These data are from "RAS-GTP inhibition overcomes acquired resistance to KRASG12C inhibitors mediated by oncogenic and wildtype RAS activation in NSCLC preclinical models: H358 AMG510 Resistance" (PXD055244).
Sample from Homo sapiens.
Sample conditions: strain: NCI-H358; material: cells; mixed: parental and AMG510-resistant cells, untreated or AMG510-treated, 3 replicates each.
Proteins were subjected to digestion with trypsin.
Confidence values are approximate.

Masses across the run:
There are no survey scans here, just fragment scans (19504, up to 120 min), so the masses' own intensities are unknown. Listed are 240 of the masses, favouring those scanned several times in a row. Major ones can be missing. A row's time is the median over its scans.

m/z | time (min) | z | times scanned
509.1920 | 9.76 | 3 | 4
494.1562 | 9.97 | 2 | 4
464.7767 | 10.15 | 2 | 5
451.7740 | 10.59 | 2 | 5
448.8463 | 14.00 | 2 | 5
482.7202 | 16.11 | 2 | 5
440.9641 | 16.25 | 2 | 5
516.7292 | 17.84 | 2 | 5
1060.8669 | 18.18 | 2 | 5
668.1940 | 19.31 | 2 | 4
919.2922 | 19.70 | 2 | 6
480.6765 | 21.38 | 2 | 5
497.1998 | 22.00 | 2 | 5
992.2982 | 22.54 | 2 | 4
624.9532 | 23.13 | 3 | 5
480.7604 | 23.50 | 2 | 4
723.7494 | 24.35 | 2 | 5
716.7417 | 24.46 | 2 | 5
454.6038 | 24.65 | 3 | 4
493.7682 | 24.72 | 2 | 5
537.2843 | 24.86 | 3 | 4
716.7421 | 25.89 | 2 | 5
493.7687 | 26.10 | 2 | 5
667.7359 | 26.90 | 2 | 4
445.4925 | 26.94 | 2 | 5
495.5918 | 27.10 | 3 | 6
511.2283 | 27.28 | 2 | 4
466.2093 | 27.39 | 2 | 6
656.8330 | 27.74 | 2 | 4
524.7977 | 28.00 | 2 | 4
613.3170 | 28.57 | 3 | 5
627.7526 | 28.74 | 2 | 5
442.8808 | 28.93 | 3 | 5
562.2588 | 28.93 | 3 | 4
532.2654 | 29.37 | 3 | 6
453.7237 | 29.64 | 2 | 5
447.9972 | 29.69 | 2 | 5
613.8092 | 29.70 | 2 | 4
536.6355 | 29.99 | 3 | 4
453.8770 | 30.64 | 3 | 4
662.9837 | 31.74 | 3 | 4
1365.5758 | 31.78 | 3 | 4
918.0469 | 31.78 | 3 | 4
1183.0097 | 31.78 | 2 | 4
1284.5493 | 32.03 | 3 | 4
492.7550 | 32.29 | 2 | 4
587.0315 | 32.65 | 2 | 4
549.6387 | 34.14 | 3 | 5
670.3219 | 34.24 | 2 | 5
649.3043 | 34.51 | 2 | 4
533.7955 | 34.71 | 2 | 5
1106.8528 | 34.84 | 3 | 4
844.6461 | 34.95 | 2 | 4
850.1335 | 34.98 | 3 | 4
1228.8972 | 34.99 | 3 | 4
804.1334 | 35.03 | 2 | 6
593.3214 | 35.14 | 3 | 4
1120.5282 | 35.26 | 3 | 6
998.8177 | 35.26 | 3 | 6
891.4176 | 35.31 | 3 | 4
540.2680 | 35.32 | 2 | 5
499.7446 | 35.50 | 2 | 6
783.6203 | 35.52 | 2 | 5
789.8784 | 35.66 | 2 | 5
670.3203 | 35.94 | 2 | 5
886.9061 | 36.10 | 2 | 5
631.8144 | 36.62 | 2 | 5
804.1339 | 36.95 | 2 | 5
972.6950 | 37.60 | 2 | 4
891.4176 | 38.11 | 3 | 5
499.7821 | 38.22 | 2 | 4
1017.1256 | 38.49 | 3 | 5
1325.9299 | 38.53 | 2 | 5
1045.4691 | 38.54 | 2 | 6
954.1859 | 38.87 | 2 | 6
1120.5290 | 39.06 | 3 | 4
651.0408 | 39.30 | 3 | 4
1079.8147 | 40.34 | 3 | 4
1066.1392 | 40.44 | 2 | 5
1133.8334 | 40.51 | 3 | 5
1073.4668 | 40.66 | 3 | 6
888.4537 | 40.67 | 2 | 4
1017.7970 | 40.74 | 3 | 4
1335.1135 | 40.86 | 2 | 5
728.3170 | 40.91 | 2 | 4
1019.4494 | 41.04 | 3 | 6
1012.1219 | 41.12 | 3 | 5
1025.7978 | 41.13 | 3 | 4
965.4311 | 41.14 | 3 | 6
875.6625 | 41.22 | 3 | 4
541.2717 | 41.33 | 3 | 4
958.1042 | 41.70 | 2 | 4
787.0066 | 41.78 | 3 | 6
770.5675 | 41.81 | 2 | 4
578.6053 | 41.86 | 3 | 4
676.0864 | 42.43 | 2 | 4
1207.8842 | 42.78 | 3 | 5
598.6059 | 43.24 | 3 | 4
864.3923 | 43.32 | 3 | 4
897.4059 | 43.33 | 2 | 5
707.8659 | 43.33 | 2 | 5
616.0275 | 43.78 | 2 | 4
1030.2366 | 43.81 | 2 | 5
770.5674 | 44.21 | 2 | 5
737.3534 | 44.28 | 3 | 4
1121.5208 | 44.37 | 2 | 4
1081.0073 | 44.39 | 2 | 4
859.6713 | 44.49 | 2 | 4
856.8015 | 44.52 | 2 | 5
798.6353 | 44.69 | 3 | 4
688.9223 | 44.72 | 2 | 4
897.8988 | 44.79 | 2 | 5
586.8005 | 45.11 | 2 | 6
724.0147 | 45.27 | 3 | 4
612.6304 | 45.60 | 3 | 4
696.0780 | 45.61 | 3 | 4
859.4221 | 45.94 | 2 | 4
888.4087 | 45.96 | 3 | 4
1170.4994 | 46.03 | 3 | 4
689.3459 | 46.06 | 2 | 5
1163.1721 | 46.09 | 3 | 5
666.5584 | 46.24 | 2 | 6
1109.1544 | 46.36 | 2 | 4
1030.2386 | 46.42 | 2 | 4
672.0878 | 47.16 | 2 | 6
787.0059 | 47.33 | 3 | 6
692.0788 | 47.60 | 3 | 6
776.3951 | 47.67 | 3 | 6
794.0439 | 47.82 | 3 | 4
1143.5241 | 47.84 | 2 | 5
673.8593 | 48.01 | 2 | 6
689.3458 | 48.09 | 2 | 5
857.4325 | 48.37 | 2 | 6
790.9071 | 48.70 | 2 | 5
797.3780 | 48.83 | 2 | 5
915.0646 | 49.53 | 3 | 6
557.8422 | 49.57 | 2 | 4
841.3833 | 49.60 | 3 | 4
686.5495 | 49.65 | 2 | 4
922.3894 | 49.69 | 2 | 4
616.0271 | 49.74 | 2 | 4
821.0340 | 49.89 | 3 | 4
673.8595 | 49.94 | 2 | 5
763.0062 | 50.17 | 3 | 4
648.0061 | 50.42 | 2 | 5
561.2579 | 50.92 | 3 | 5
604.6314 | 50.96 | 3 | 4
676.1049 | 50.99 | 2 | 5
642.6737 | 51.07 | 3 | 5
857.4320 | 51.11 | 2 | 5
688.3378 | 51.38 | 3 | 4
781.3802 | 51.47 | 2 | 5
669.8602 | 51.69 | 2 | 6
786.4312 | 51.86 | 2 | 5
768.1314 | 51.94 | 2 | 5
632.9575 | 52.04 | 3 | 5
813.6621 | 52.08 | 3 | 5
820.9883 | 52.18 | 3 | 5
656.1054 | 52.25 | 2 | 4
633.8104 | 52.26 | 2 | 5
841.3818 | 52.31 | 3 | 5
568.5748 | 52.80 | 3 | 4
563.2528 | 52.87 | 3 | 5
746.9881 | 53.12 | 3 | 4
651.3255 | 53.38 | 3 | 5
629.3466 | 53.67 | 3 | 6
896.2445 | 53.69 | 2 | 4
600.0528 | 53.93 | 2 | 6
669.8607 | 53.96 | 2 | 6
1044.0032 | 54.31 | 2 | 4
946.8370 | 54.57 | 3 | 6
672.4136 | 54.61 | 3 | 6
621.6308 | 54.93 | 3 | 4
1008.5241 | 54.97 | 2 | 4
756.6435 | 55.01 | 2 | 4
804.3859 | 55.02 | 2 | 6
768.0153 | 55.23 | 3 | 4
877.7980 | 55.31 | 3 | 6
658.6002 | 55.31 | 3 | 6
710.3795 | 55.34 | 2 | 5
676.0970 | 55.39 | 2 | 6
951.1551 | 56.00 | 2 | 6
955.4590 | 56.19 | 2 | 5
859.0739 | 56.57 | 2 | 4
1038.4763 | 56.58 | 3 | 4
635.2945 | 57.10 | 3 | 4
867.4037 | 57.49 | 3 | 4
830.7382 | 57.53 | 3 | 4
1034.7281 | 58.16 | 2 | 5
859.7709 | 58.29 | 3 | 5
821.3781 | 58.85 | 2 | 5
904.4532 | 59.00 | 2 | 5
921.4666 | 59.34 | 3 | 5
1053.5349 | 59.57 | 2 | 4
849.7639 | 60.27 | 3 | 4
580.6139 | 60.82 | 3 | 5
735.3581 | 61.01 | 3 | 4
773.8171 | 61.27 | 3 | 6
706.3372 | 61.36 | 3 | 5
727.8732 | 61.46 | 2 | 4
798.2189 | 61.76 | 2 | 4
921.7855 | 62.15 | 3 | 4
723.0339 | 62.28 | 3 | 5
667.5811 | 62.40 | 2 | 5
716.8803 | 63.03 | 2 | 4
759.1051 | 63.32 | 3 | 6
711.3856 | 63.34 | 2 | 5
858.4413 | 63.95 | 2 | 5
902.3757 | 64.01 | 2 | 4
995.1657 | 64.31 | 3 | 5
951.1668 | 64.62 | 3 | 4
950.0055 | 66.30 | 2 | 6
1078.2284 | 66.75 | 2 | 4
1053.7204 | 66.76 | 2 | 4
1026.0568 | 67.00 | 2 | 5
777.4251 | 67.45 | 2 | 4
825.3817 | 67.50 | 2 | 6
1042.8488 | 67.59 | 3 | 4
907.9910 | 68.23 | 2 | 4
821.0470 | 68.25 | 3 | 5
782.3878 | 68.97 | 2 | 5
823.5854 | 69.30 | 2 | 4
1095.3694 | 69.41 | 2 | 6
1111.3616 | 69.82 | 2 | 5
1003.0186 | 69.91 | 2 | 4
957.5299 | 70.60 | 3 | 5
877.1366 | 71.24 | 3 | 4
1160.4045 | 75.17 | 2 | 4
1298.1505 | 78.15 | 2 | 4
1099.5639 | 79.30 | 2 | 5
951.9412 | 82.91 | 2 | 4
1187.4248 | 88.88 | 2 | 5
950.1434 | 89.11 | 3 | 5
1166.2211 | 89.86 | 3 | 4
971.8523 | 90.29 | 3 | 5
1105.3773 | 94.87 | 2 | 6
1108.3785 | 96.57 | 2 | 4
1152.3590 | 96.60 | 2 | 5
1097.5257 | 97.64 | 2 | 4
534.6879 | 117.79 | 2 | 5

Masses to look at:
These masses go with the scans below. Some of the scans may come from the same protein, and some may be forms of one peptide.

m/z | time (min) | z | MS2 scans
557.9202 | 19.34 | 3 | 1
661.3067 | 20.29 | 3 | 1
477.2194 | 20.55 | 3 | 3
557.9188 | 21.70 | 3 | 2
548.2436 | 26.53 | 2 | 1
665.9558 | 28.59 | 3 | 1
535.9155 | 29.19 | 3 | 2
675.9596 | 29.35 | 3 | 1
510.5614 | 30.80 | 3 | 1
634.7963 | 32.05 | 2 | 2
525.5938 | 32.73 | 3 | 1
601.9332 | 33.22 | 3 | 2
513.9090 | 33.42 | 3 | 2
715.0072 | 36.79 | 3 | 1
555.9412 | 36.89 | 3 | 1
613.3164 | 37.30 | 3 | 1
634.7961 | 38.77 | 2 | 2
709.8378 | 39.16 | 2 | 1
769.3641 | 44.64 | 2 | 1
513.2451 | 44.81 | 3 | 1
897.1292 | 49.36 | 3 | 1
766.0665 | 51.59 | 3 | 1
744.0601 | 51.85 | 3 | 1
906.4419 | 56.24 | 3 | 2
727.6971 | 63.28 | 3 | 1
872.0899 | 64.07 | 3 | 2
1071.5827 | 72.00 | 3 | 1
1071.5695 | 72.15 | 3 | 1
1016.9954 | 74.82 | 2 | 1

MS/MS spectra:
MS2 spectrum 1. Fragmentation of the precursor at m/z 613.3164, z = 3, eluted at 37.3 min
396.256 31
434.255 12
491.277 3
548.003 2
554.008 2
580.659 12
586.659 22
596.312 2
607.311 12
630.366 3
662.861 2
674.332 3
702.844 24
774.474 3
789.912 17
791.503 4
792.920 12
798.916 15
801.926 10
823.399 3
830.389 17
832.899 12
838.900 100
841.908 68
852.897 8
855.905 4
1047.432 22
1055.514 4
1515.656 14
Fragment matches: 396.256 y4++, 702.844 y9++, 1047.432 b6+, 580.659 precursor-H3PO4+++, 434.255 b1+, 607.311 precursor-H2O+++, 791.503 y4+, 674.332 y8++, 491.277 b2+, 774.474 y4-NH3+
ID: [+304.2071]-EGPY[+79.9663]SEPSK[+304.2071]R
Estimated confidence: high
Other contenders: -
Protein: PALM2-AKAP2 fusion protein (PALM2AKAP2, Q9Y2D5)

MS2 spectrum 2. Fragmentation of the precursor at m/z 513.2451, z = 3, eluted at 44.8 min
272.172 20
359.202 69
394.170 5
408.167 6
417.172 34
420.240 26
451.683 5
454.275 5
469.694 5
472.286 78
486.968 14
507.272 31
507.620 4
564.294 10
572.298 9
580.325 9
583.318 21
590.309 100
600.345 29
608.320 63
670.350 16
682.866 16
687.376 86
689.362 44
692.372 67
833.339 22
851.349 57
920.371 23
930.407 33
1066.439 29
Fragment matches: 590.309 b3-H2O+, 687.376 y6+, 472.286 y4+, 359.202 y3+, 608.320 b3+, 851.349 b4+, 930.407 y7+, 507.272 b2+, 600.345 y5+, 1066.439 b6+, 420.240 b1+, 920.371 b5-H2O+, 833.339 b4-H2O+, 583.318 y5-NH3+, 272.172 y2+, 670.350 y6-NH3+, 580.325 a3+, 454.275 y4-H2O+
ID: [+304.2071]-DSTY[+79.9663]SQLSPR
Estimated confidence: very high
Other contenders: -
Protein: Protein phosphatase 1 regulatory subunit 29 (ELFN2, Q5R3F8)

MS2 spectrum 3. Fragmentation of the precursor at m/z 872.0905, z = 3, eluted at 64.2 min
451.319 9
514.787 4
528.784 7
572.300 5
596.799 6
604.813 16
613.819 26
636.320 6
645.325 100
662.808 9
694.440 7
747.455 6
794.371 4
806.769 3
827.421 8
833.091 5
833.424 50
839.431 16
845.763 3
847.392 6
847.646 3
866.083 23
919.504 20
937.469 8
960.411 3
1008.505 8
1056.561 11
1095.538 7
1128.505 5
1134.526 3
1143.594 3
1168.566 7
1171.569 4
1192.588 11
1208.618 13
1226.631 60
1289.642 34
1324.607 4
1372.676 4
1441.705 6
Fragment matches: 645.325 y9++, 1226.631 b9-H3PO4+, 1289.642 y9+, 613.819 b9-H3PO4++, 866.083 precursor-NH3+++, 919.504 b6+, 1056.561 b7+, 1192.588 y8+, 451.319 y1+, 662.808 b9++, 1008.505 y6+, 937.469 y5+, 694.440 y4+, 528.784 b7++, 1095.538 y7+, 636.320 y9-H2O++, 747.455 b4+, 596.799 y8++, 572.300 b8++, 794.371 b12-H2O++, 1324.607 b9+, 1372.676 y10-H3PO4+, 960.411 b14++, 1143.594 b8+
ID: [+304.2071]-LSLEGDHST[+79.9663]PPSAY[+79.9663]GSVK[+304.2071] with an M+1 precursor
Estimated confidence: very high
Other contenders: -
Protein: Annexin A2 (ANXA2, P07355) (or a close relative)

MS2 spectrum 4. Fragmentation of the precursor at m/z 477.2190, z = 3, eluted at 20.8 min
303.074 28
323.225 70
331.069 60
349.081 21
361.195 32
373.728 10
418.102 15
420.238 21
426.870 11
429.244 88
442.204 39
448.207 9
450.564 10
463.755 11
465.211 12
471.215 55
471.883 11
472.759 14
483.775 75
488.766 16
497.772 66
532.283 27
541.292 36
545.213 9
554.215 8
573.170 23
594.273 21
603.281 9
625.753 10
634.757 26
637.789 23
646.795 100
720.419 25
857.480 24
Fragment matches: 429.244 b5++, 497.772 b6++, 331.069 y2-H2O+, 471.215 precursor-H2O+++, 541.292 b7++, 532.283 b7-H2O++, 857.480 b5+, 573.170 y4+, 349.081 y2+, 420.238 b5-H2O++, 488.766 b6-H2O++, 418.102 y3-H2O+
ID: [+304.2071]-HSTVQHSY[+79.9663]S
Estimated confidence: moderate
Other contenders: -
Protein: Desmoglein-2 (DSG2, Q14126), if the peptide is right

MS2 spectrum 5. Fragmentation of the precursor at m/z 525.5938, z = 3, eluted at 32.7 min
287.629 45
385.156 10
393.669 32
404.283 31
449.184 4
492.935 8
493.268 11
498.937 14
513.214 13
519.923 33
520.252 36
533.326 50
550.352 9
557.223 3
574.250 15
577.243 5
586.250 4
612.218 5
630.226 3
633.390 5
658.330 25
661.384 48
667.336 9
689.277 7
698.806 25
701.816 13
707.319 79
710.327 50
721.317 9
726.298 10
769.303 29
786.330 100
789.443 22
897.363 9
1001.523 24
Fragment matches: 786.330 y5+, 533.326 b2+, 661.384 b3+, 287.629 y3++, 519.923 precursor-NH3+++, 393.669 y5++, 404.283 b1+, 769.303 y5-NH3+, 1001.523 b6+, 789.443 b4+, 574.250 y3+, 513.214 y7-NH3++, 493.268 precursor-H3PO4+++ isotope, 385.156 y5-NH3++, 897.363 y6-NH3+, 492.935 precursor-H3PO4+++, 689.277 y4+, 612.218 int. PDY[+79.9663]R, 577.243 y8-H2O++, 633.390 a3+, 449.184 y6-NH3++, 586.250 y8++, 557.223 y3-NH3+
ID: [+304.2071]-VEQQPDY[+79.9663]RR
Estimated confidence: very high
Other contenders: -
Protein: Afadin (AFDN, P55196)

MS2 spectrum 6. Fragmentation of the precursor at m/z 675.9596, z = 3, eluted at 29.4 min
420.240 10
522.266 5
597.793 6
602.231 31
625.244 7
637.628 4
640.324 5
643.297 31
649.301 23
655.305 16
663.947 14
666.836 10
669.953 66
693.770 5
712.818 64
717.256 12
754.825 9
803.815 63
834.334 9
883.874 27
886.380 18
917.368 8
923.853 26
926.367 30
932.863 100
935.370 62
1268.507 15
Fragment matches: 669.953 precursor-H2O+++, 712.818 b10++, 803.815 y13++, 602.231 y4+, 643.297 precursor-H3PO4+++, 926.367 b13++, 655.305 b9++, 717.256 y5+, 420.240 b1+, 834.334 b11++, 917.368 b13-H2O++, 625.244 y10++, 597.793 b8++, 640.324 b3+, 693.770 y11++
ID: [+304.2071]-DYGHSSSRDDY[+79.9663]PSR
Estimated confidence: very high
Other contenders: -
Protein: RNA-binding motif protein, X chromosome (RBMX, P38159) (or a close relative)

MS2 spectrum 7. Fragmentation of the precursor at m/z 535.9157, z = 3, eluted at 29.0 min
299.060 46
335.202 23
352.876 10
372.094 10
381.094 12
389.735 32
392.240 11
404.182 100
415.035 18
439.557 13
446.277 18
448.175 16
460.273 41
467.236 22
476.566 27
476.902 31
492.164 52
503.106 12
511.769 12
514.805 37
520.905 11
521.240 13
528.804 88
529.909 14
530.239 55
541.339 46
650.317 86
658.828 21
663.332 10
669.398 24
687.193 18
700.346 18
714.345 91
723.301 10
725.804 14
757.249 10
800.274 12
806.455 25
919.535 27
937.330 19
Fragment matches: 714.345 b8++, 528.804 b6++, 650.317 b7++, 530.239 precursor-NH3+++, 541.339 b2+, 460.273 b5++, 919.535 b5+, 806.455 b4+, 669.398 b3+, 335.202 b3++, 937.330 y6+, 687.193 y4+, 529.909 precursor-H2O+++, 800.274 y5+, 381.094 int. HY[+79.9663], 372.094 int. Y[+79.9663]Q
ID: [+304.2071]-VHQHIHY[+79.9663]QC[+57.0215]
Estimated confidence: very high
Other contenders: -
Protein: Fibroblast growth factor receptor-like 1 (FGFRL1, Q8N441)

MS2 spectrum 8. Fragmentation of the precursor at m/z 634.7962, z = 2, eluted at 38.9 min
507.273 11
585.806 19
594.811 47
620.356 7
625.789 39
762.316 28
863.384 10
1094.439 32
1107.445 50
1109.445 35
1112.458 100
Fragment matches: 625.789 precursor-H2O++, 762.316 y6+, 585.806 precursor-H3PO4++, 507.273 b2+, 863.384 b4+, 620.356 b3+
ID: [+304.2071]-SDLY[+79.9663]SSGR
Estimated confidence: high
Other contenders: -
Protein: RNA-binding motif protein, X chromosome (RBMX, P38159)

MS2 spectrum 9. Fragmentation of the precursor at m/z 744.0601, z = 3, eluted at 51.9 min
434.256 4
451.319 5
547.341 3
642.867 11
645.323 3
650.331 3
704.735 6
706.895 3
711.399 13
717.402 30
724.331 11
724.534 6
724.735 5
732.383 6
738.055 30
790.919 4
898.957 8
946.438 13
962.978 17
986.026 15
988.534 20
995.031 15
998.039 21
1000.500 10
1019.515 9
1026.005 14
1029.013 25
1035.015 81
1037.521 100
Fragment matches: 738.055 precursor-H2O+++, 962.978 b12-H2O++, 711.399 precursor-H3PO4+++, 946.438 y8+, 642.867 b6++, 1019.515 b13-H2O++, 898.957 y13++, 790.919 y11++, 434.256 b1+, 706.895 b8++, 650.331 b3+
ID: [+304.2071]-ESETTK[+304.2071]GAY[+79.9663]SLSIR
Estimated confidence: high
Other contenders: -
Protein: Tyrosine-protein kinase Fyn (FYN, P06241) (or a close relative)

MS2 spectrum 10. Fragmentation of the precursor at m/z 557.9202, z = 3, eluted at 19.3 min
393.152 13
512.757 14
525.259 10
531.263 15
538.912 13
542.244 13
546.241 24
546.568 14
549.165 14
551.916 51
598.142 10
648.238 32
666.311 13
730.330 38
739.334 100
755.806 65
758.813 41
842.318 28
Fragment matches: 551.916 precursor-H2O+++, 648.238 y4+, 842.318 y6+, 512.757 b7++, 393.152 y5++, 525.259 precursor-H3PO4+++
ID: [+304.2071]-GHETTGHTY[+79.9663]ER
Estimated confidence: high
Other contenders: -
Protein: Uncharacterized protein C11orf52 (C11orf52, Q96A22)

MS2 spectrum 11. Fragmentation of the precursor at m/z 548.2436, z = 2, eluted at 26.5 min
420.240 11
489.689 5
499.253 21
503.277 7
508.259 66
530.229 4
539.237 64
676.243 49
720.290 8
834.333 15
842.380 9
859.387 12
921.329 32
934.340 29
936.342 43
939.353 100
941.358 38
Fragment matches: 539.237 precursor-H2O++, 676.243 y6+, 499.253 precursor-H3PO4++, 834.333 b5+, 420.240 b1+, 720.290 b3+
ID: [+304.2071]-DGY[+79.9663]GGSR
Estimated confidence: low
Other contenders: -
Protein: RNA-binding motif protein, X chromosome (RBMX, P38159) (or a close relative), if the peptide is right

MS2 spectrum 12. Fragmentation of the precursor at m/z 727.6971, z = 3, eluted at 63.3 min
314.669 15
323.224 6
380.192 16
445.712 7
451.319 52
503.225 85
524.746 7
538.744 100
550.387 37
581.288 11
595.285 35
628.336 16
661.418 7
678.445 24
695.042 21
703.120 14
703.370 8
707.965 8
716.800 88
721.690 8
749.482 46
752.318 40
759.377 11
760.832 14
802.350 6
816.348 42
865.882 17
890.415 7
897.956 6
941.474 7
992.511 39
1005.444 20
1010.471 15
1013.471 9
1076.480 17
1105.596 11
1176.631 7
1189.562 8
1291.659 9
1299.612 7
Fragment matches: 538.744 b7++, 716.800 b9++, 503.225 b6++, 451.319 y1+, 749.482 y4+, 816.348 b11++, 752.318 b10++, 992.511 y5+, 550.387 y2+, 595.285 b8++, 678.445 y3+, 695.042 precursor-H3PO4+++, 1005.444 b6+, 865.882 b12++, 1076.480 b7+, 628.336 b3+, 380.192 b4++, 314.669 b3++, 1105.596 y6+, 759.377 b4+, 1291.659 y8+, 721.690 precursor-H2O+++, 1189.562 b8+, 661.418 y3-NH3+, 890.415 b5+, 1176.631 y7+, 445.712 b5++
ID: [+304.2071]-EGHMMDALY[+79.9663]AQVK[+304.2071]
Estimated confidence: very high
Other contenders: -
Protein: Partitioning defective 3 homolog (PARD3, Q8TEW0)

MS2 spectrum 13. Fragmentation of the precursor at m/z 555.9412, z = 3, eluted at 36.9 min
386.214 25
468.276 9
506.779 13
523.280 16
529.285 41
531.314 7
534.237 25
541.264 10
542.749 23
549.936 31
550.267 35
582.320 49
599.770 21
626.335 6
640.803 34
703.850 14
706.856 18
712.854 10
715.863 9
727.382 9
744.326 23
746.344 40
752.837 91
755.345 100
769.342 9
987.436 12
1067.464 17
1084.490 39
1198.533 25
Fragment matches: 582.320 b2+, 746.344 b9++, 1084.490 y8+, 550.267 precursor-NH3+++, 640.803 b7++, 549.936 precursor-H2O+++, 1198.533 y9+, 386.214 y3+, 534.237 y8-NH3++, 542.749 y8++, 599.770 y9++, 1067.464 y8-NH3+, 523.280 precursor-H3PO4+++, 987.436 y7+, 727.382 y6-NH3+, 468.276 b1+, 626.335 y5-NH3+
ID: [+304.2071]-YNPY[+79.9663]TTRPNR
Estimated confidence: very high
Other contenders: -
Protein: Nuclear RNA export factor 1 (NXF1, Q9UBU9)

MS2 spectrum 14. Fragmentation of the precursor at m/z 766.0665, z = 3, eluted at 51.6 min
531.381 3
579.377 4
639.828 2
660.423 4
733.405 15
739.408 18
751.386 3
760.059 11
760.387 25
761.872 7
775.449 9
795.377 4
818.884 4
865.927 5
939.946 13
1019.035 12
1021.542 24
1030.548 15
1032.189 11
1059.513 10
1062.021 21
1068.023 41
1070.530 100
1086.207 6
Fragment matches: 760.387 precursor-NH3+++, 733.405 precursor-H3PO4+++, 939.946 y13++, 760.059 precursor-H2O+++, 775.449 b4+, 795.377 b10++, 818.884 y11++, 660.423 b3+, 579.377 y3+, 531.381 b2+, 639.828 y8++
ID: [+304.2071]-LIEDNEY[+79.9663]TARQGAK[+304.2071]
Estimated confidence: very high
Other contenders: -
Protein: Tyrosine-protein kinase Fyn (FYN, P06241) (or a close relative)

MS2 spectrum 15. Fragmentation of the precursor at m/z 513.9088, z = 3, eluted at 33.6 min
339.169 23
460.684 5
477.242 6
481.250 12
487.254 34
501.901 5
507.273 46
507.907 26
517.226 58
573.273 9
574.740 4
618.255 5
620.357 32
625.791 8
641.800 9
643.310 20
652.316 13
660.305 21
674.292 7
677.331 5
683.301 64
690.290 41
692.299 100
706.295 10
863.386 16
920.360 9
Against scan 8, this peptide measures about 271.13 Da heavier. The peaks in common include scan 8's b2+, b3+ and b4+.
Fragment matches: 683.301 b9++, 517.226 y8++, 507.273 b2+, 620.357 b3+, 507.907 precursor-H2O+++, 339.169 y6++, 660.305 y6-NH3+, 863.386 b4+, 481.250 precursor-H3PO4+++, 573.273 y5-NH3+, 920.360 y7+, 625.791 b8++, 674.292 b9-H2O++, 460.684 y7++, 677.331 y6+, 574.740 y9++
ID: [+304.2071]-SDLY[+79.9663]SSGRDR
Estimated confidence: very high
Other contenders: -
Protein: RNA-binding motif protein, X chromosome (RBMX, P38159)

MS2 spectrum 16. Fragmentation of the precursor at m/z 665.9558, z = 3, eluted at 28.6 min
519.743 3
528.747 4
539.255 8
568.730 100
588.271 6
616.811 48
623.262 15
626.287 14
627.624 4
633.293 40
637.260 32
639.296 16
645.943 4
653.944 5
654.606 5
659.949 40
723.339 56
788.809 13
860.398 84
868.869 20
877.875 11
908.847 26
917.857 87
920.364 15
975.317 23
Fragment matches: 568.730 b6++, 860.398 y8+, 723.339 y7+, 633.293 precursor-H3PO4+++, 659.949 precursor-H2O+++, 637.260 b7++, 626.287 y6+, 788.809 y13++, 539.255 y5+
ID: [+304.2071]-DRDY[+79.9663]SDHPSGGSYR
Estimated confidence: moderate
Other contenders: [+304.2071]-DRDYS[+79.9663]DHPSGGSYR [very low]
Protein: RNA-binding motif protein, X chromosome (RBMX, P38159) (or a close relative)

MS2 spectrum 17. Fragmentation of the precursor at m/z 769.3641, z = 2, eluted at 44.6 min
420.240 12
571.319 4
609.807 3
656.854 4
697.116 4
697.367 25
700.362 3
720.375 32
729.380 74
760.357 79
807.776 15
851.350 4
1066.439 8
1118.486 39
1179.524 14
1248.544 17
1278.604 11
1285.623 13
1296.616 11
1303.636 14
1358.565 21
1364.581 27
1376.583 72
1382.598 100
Same neutral mass as scan 2, in a different charge state and at about the same time. Recurring here: scan 2's b1+, b4+ and b6+.
Fragment matches: 760.357 precursor-H2O++, 1118.486 y9+, 720.375 precursor-H3PO4++, 1248.544 b8-H2O+, 1179.524 b7+, 420.240 b1+, 1066.439 b6+, 851.350 b4+
ID: [+304.2071]-DSTY[+79.9663]SQLSPR
Estimated confidence: high
Other contenders: -
Protein: Protein phosphatase 1 regulatory subunit 29 (ELFN2, Q5R3F8)

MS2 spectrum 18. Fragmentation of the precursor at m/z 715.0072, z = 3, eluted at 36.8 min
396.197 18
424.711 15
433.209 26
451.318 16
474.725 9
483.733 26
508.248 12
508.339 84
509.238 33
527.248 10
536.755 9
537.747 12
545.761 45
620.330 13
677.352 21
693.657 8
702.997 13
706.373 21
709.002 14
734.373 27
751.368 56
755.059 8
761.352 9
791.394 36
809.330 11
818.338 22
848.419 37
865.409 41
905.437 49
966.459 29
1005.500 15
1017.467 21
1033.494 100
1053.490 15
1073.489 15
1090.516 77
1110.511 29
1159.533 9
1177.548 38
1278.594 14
Fragment matches: 1033.494 b11+, 508.339 y2+, 1090.516 b12+, 751.368 y3+, 905.437 b10+, 865.409 y4+, 1177.548 b13+, 848.419 b9+, 791.394 b8+, 966.459 y5+, 1110.511 y7+, 734.373 b7+, 433.209 y4++, 483.733 y5++, 706.373 a7+, 677.352 b6+, 451.318 y1+, 1053.490 y6+, 1005.500 a11+, 1073.489 b12-NH3+, 1278.594 b14+, 709.002 precursor-H2O+++, 620.330 b5+, 527.248 y6++, 1159.533 b13-H2O+, 474.725 y5-H2O++
ID: [+304.2071]-GSGGGGGGGGQGSTNY[+79.9663]GK[+304.2071]
Estimated confidence: very high
Other contenders: -
Protein: Isoform 3 of Heterogeneous nuclear ribonucleoprotein A/B (HNRNPAB, Q99729-3)

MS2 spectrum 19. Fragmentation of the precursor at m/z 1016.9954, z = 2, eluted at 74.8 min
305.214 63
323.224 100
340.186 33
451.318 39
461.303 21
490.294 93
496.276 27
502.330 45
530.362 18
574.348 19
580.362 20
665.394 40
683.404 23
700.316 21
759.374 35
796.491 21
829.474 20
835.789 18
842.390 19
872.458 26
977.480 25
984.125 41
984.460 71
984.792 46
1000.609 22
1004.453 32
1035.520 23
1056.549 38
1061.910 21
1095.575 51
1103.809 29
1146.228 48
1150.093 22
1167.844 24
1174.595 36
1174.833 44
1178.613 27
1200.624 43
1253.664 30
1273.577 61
Fragment matches: -
ID: no confident match

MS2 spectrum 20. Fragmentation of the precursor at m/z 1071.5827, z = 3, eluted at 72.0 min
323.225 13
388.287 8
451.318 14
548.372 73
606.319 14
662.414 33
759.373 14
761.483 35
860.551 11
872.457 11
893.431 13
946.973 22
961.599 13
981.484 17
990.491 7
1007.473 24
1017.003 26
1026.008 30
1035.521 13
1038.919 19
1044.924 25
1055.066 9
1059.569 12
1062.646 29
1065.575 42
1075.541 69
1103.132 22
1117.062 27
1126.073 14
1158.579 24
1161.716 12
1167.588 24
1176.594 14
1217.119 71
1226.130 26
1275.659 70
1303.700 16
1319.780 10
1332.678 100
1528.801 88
Fragment matches: 1332.678 b18++, 548.372 y2+, 1217.119 b16-H2O++, 1275.659 b17++, 1075.541 b13++, 1065.575 precursor-NH3+++, 761.483 y4+, 662.414 y3+, 1026.008 b12++, 1062.646 y7+, 1117.062 b14-H2O++, 1226.130 b16++, 1017.003 b12-H2O++, 1167.588 b15-H2O++, 1007.473 b6+, 1103.132 y14++, 946.973 b10++, 981.484 b11-H2O++, 1303.700 y18++, 606.319 b2+, 451.318 y1+, 1126.073 b14++, 1176.594 b15++, 961.599 y6+, 893.431 b5+, 1161.716 y8+, 860.551 y5+, 1319.780 y10+, 990.491 b11++
ID: [+304.2071]-WDTGENPIY[+79.9663]K[+304.2071]SAVTTVVNPK[+304.2071] with an M+1 precursor
Estimated confidence: very high
Other contenders: -
Protein: Integrin beta-1 (ITGB1, P05556)

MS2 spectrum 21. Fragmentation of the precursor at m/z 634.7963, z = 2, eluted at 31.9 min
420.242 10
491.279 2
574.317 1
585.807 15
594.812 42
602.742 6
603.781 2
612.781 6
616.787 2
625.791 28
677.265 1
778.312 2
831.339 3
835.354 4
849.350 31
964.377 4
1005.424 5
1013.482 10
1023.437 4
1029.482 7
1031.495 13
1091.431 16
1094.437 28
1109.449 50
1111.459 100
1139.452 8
Fragment matches: 849.350 y7+, 625.791 precursor-H2O++, 585.807 precursor-H3PO4++, 420.242 b1+, 1005.424 b6-H2O+, 1023.437 b6+, 835.354 b4+, 831.339 y7-H2O+, 491.279 b2+, 778.312 y6+, 677.265 y5+, 574.317 b3-H2O+
ID: [+304.2071]-DATY[+79.9663]TSAR
Estimated confidence: very high
Other contenders: -
Protein: DNA replication licensing factor MCM7 (MCM7, P33993)

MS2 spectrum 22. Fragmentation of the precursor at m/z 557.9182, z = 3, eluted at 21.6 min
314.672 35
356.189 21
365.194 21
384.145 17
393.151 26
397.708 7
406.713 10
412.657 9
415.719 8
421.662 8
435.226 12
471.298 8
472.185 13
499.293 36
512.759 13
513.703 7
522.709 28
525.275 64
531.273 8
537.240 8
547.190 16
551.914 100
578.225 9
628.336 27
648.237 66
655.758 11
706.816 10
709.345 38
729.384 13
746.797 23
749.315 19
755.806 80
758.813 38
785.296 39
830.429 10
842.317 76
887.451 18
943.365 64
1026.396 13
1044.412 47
The same precursor as scan 10, but 2 min later. Recurring here: scan 10's b7++, y4+, y5++ and y6+.
Fragment matches: 551.914 precursor-H2O+++, 842.317 y6+, 648.237 y4+, 943.365 y7+, 1044.412 y8+, 785.296 y5+, 499.293 b2+, 314.672 b3++, 522.709 y8++, 628.336 b3+, 393.151 y5++, 356.189 b4-H2O++, 365.194 b4++, 749.315 b10++, 887.451 b6+, 384.145 y5-H2O++, 547.190 y3+, 729.384 b4+, 472.185 y7++, 512.759 b7++, 1026.396 y8-H2O+, 435.226 b6-H2O++, 655.758 y10++, 406.713 b5-H2O++, 830.429 b5+, 578.225 y9-H2O++, 412.657 y6-H2O++, 415.719 b5++, 471.298 a2+, 421.662 y6++, 513.703 y8-H2O++
ID: [+304.2071]-GHETTGHTY[+79.9663]ER
Estimated confidence: very high
Other contenders: -
Protein: Uncharacterized protein C11orf52 (C11orf52, Q96A22)

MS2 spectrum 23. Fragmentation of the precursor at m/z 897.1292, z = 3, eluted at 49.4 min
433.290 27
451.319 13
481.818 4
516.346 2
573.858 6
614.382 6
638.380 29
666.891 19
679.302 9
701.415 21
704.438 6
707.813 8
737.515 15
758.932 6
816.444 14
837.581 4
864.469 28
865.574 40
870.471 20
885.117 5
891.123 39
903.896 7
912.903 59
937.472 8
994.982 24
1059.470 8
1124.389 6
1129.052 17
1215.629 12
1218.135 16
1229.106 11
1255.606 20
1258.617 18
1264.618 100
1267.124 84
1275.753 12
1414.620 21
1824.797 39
Fragment matches: 912.903 y13++, 865.574 b2+, 891.123 precursor-H2O+++, 1824.797 y13+, 638.380 b6++, 864.469 precursor-H3PO4+++, 433.290 b2++, 994.982 b12++, 1414.620 y9+, 701.415 y3+, 666.891 b7++, 737.515 b1+, 816.444 y4+, 451.319 y1+, 1275.753 b6+, 679.302 y8++, 707.813 y9++, 937.472 b11++, 1059.470 y5+, 903.896 y13-H2O++, 758.932 b9++, 573.858 b5++, 614.382 y2+, 837.581 a2+, 481.818 b3++
ID: [+304.2071]-K[+304.2071]QPPSEGPSNY[+79.9663]DSYK[+304.2071]
Estimated confidence: very high
Other contenders: -
Protein: Partitioning defective 3 homolog (PARD3, Q8TEW0)

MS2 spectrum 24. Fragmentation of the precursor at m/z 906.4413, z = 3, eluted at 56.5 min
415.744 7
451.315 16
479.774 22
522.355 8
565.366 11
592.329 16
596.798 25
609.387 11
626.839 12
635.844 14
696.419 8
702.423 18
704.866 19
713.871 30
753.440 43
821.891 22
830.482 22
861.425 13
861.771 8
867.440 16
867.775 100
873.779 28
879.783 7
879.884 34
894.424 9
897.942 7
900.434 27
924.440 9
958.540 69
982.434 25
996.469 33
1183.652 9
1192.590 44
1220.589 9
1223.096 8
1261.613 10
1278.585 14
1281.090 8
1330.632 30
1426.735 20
Fragment matches: 958.540 b5+, 1192.590 y8+, 753.440 y5+, 879.884 y13++, 996.469 y6+, 713.871 b10-H3PO4++, 900.434 precursor-NH3+++, 982.434 b13++, 596.798 y8++, 479.774 b5++, 830.482 b4+, 1426.735 b10-H3PO4+, 702.423 b3+, 592.329 b7++, 451.315 y1+, 635.844 b8++, 626.839 b8-H2O++, 609.387 y3+, 565.366 b2+, 1261.613 y9-H3PO4+, 1183.652 b7+, 696.419 y4+, 522.355 y2+, 415.744 b4++
ID: [+304.2071]-FIHQQPQSSS[+79.9663]PVY[+79.9663]GSSAK[+304.2071] with an M+1 precursor
Estimated confidence: high
Other contenders: [+304.2071]-FIHQQPQS[+79.9663]SSPVY[+79.9663]GSSAK[+304.2071] with an M+1 precursor [very low]; [+304.2071]-FIHQQPQSS[+79.9663]SPVY[+79.9663]GSSAK[+304.2071] with an M+1 precursor [very low]
Protein: Paxillin (PXN, P49023)

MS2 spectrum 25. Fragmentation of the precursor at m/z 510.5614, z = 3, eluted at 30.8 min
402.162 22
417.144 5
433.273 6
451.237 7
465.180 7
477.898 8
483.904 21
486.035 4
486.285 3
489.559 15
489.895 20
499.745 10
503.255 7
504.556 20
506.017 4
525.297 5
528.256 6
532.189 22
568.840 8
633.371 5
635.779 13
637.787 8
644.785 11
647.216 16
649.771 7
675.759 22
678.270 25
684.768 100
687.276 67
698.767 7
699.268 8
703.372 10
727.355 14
Fragment matches: 532.189 y4+, 402.162 y6++, 504.556 precursor-H2O+++, 647.216 y5+, 727.355 b4+, 499.745 b6++, 477.898 precursor-H3PO4+++, 649.771 b8++, 528.256 b7++, 525.297 b2+
ID: [+304.2071]-GYSDRDGY[+79.9663]GR
Estimated confidence: very high
Other contenders: -
Protein: RNA-binding motif protein, X chromosome (RBMX, P38159)

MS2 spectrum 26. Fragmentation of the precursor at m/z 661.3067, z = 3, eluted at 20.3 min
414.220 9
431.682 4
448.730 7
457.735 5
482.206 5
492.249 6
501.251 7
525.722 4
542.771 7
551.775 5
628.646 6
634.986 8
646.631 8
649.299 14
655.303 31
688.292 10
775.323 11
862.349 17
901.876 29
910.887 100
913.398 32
Fragment matches: 655.303 precursor-H2O+++, 862.349 y7+, 775.323 y6+, 688.292 y5+, 414.220 b5-H2O++, 501.251 b7-H2O++, 628.646 precursor-H3PO4+++, 551.775 b8-H2O++, 457.735 b6-H2O++, 482.206 y8++, 525.722 y9++, 431.682 y7++
ID: [+304.2071]-HNSTTSSTSSGGY[+79.9663]RR
Estimated confidence: moderate
Other contenders: -
Protein: Abl interactor 1 (ABI1, Q8IZP0), if the peptide is right

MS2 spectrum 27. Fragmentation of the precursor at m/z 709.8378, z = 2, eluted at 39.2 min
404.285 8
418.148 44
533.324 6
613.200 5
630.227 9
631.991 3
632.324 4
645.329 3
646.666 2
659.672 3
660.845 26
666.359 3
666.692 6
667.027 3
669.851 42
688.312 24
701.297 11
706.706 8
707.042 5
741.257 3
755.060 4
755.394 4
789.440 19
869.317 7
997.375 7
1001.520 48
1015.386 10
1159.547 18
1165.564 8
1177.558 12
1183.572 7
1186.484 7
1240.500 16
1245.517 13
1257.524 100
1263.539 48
Relative to scan 5, the neutral mass is about 156.10 Da lighter. The peaks in common include that scan's b1+, b2+, b4+ and b6+. Moved by the same mass: scan 5's y3+ to 418.148 (y2+ here), y5+ to 630.227 (y4+ here).
Fragment matches: 1001.520 b6+, 418.148 y2+, 660.845 precursor-H3PO4++, 789.440 b4+, 1015.386 y7+, 630.227 y4+, 404.285 b1+, 869.317 y6-NH3+, 997.375 y7-H2O+, 533.324 b2+, 613.200 y4-NH3+, 741.257 y5-NH3+
ID: [+304.2071]-VEQQPDY[+79.9663]R
Estimated confidence: very high
Other contenders: -
Protein: Afadin (AFDN, P55196)

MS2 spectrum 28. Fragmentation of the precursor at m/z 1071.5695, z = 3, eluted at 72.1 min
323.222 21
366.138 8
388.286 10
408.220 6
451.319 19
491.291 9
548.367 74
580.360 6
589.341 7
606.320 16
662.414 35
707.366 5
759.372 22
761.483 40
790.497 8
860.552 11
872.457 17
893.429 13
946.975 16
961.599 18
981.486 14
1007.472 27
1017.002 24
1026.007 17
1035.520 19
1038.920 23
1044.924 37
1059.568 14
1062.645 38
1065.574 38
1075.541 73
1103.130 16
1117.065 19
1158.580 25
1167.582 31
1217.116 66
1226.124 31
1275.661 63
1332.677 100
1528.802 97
Fragment matches: 1332.677 b18++, 548.367 y2+, 1075.541 b13++, 1217.116 b16-H2O++, 1275.661 b17++, 761.483 y4+, 1062.645 y7+, 1065.574 precursor-NH3+++, 662.414 y3+, 1167.582 b15-H2O++, 1226.124 b16++, 1007.472 b6+, 1017.002 b12-H2O++, 451.319 y1+, 1117.065 b14-H2O++, 961.599 y6+, 1026.007 b12++, 606.320 b2+, 1103.130 y14++, 946.975 b10++, 981.486 b11-H2O++, 893.429 b5+, 860.552 y5+, 491.291 b1+, 707.366 b3+
ID: [+304.2071]-WDTGENPIY[+79.9663]K[+304.2071]SAVTTVVNPK[+304.2071] with an M+1 precursor
Estimated confidence: high
Other contenders: -
Protein: Integrin beta-1 (ITGB1, P05556)

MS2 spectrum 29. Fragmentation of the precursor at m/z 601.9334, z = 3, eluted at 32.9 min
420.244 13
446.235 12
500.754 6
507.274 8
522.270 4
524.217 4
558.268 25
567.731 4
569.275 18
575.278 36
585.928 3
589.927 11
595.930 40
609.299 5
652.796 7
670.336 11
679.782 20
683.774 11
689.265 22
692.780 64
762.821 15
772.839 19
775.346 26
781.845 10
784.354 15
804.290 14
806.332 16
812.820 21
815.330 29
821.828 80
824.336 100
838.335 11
Fragment matches: 692.780 y11++, 595.930 precursor-H2O+++, 558.268 b7++, 689.265 y5+, 679.782 b8++, 569.275 precursor-H3PO4+++, 806.332 b11-H2O++, 762.821 b10-H2O++, 804.290 y6+, 420.244 b1+, 446.235 y4+, 683.774 y11-H2O++, 670.336 b3+, 507.274 b2+, 500.754 b6++, 567.731 y9++, 524.217 y8++
ID: [+304.2071]-DSYSSRDY[+79.9663]PSSR
Estimated confidence: very high
Other contenders: -
Protein: RNA-binding motif protein, X chromosome (RBMX, P38159) (or a close relative)

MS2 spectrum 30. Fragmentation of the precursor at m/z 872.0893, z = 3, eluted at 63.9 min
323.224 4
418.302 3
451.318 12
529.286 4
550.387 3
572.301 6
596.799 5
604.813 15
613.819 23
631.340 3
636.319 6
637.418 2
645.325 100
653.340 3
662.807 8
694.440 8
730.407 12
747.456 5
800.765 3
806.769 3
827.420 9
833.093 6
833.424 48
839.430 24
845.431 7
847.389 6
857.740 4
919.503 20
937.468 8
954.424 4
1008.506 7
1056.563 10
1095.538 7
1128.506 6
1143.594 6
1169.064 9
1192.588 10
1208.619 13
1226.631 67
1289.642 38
Fragment matches: 645.325 y9++, 1226.631 b9-H3PO4+, 1289.642 y9+, 613.819 b9-H3PO4++, 919.503 b6+, 451.318 y1+, 1056.563 b7+, 1192.588 y8+, 662.807 b9++, 694.440 y4+, 937.468 y5+, 1008.506 y6+, 1095.538 y7+, 1143.594 b8+, 636.319 y9-H2O++, 572.301 b8++, 747.456 b4+, 596.799 y8++, 418.302 b1+, 550.387 y2+, 637.418 y3+
ID: [+304.2071]-LSLEGDHST[+79.9663]PPSAY[+79.9663]GSVK[+304.2071] with an M+1 precursor
Estimated confidence: very high
Other contenders: -
Protein: Annexin A2 (ANXA2, P07355) (or a close relative)

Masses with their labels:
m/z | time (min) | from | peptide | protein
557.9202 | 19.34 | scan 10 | [+304.2071]-GHETTGHTY[+79.9663]ER | C11orf52
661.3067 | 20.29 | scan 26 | [+304.2071]-HNSTTSSTSSGGY[+79.9663]RR (uncertain) | ABI1, if the peptide is right
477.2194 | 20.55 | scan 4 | [+304.2071]-HSTVQHSY[+79.9663]S (uncertain) | DSG2, if the peptide is right
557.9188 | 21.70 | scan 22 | [+304.2071]-GHETTGHTY[+79.9663]ER | C11orf52
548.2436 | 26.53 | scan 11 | [+304.2071]-DGY[+79.9663]GGSR (uncertain) | RBMX (or a close relative), if the peptide is right
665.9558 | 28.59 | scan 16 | [+304.2071]-DRDY[+79.9663]SDHPSGGSYR (site uncertain) | RBMX (or a close relative)
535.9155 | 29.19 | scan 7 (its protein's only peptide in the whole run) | [+304.2071]-VHQHIHY[+79.9663]QC[+57.0215] | FGFRL1 (rests on one peptide)
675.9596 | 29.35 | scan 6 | [+304.2071]-DYGHSSSRDDY[+79.9663]PSR | RBMX (or a close relative)
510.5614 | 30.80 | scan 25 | [+304.2071]-GYSDRDGY[+79.9663]GR | RBMX
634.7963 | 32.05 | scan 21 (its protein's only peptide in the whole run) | [+304.2071]-DATY[+79.9663]TSAR | MCM7 (rests on one peptide)
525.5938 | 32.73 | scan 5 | [+304.2071]-VEQQPDY[+79.9663]RR | AFDN
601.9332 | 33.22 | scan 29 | [+304.2071]-DSYSSRDY[+79.9663]PSSR | RBMX (or a close relative)
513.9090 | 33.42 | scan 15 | [+304.2071]-SDLY[+79.9663]SSGRDR | RBMX
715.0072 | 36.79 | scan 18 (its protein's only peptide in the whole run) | [+304.2071]-GSGGGGGGGGQGSTNY[+79.9663]GK[+304.2071] | HNRNPAB (rests on one peptide)
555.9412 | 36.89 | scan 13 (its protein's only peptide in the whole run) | [+304.2071]-YNPY[+79.9663]TTRPNR | NXF1 (rests on one peptide)
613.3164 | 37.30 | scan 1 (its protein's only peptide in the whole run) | [+304.2071]-EGPY[+79.9663]SEPSK[+304.2071]R | PALM2AKAP2 (rests on one peptide)
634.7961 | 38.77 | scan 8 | [+304.2071]-SDLY[+79.9663]SSGR | RBMX
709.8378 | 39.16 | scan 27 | [+304.2071]-VEQQPDY[+79.9663]R | AFDN
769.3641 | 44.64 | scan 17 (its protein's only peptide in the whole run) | [+304.2071]-DSTY[+79.9663]SQLSPR | ELFN2 (rests on one peptide)
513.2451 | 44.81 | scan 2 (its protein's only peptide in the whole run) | [+304.2071]-DSTY[+79.9663]SQLSPR | ELFN2 (rests on one peptide)
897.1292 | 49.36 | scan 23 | [+304.2071]-K[+304.2071]QPPSEGPSNY[+79.9663]DSYK[+304.2071] | PARD3
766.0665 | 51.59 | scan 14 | [+304.2071]-LIEDNEY[+79.9663]TARQGAK[+304.2071] | FYN (or a close relative)
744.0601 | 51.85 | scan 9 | [+304.2071]-ESETTK[+304.2071]GAY[+79.9663]SLSIR | FYN (or a close relative)
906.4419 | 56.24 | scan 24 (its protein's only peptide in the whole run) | [+304.2071]-FIHQQPQSSS[+79.9663]PVY[+79.9663]GSSAK[+304.2071] with an M+1 precursor (site uncertain) | PXN (rests on one peptide)
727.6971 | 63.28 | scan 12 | [+304.2071]-EGHMMDALY[+79.9663]AQVK[+304.2071] | PARD3
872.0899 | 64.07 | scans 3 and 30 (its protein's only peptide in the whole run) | [+304.2071]-LSLEGDHST[+79.9663]PPSAY[+79.9663]GSVK[+304.2071] with an M+1 precursor | ANXA2 (or a close relative) (rests on one peptide)
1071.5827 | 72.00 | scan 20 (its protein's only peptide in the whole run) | [+304.2071]-WDTGENPIY[+79.9663]K[+304.2071]SAVTTVVNPK[+304.2071] with an M+1 precursor | ITGB1 (rests on one peptide)
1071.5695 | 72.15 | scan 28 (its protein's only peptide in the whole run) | [+304.2071]-WDTGENPIY[+79.9663]K[+304.2071]SAVTTVVNPK[+304.2071] with an M+1 precursor | ITGB1 (rests on one peptide)
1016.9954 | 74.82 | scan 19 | unlabelled | -

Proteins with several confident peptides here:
- Scans 5 and 27: 2 peptides of Afadin (AFDN, P55196). These scans cover residues 578-586 of its 1824 residues.
- Scans 6, 8, 15, 16, 25 and 29: 6 peptides of RNA-binding motif protein, X chromosome (RBMX, P38159). These scans cover residues 218-229, 245-282 and 332-341 of its 391 residues. 3 of the peptides could also come from a close relative. Scan 11 may belong here too.
- Scans 9 and 14: 2 peptides of Tyrosine-protein kinase Fyn (FYN, P06241). These scans cover residues 177-190 and 414-427 of its 537 residues. Each could also come from a close relative.
- Scans 12 and 23: 2 peptides of Partitioning defective 3 homolog (PARD3, Q8TEW0). These scans cover residues 1119-1131 and 1300-1314 of its 1356 residues.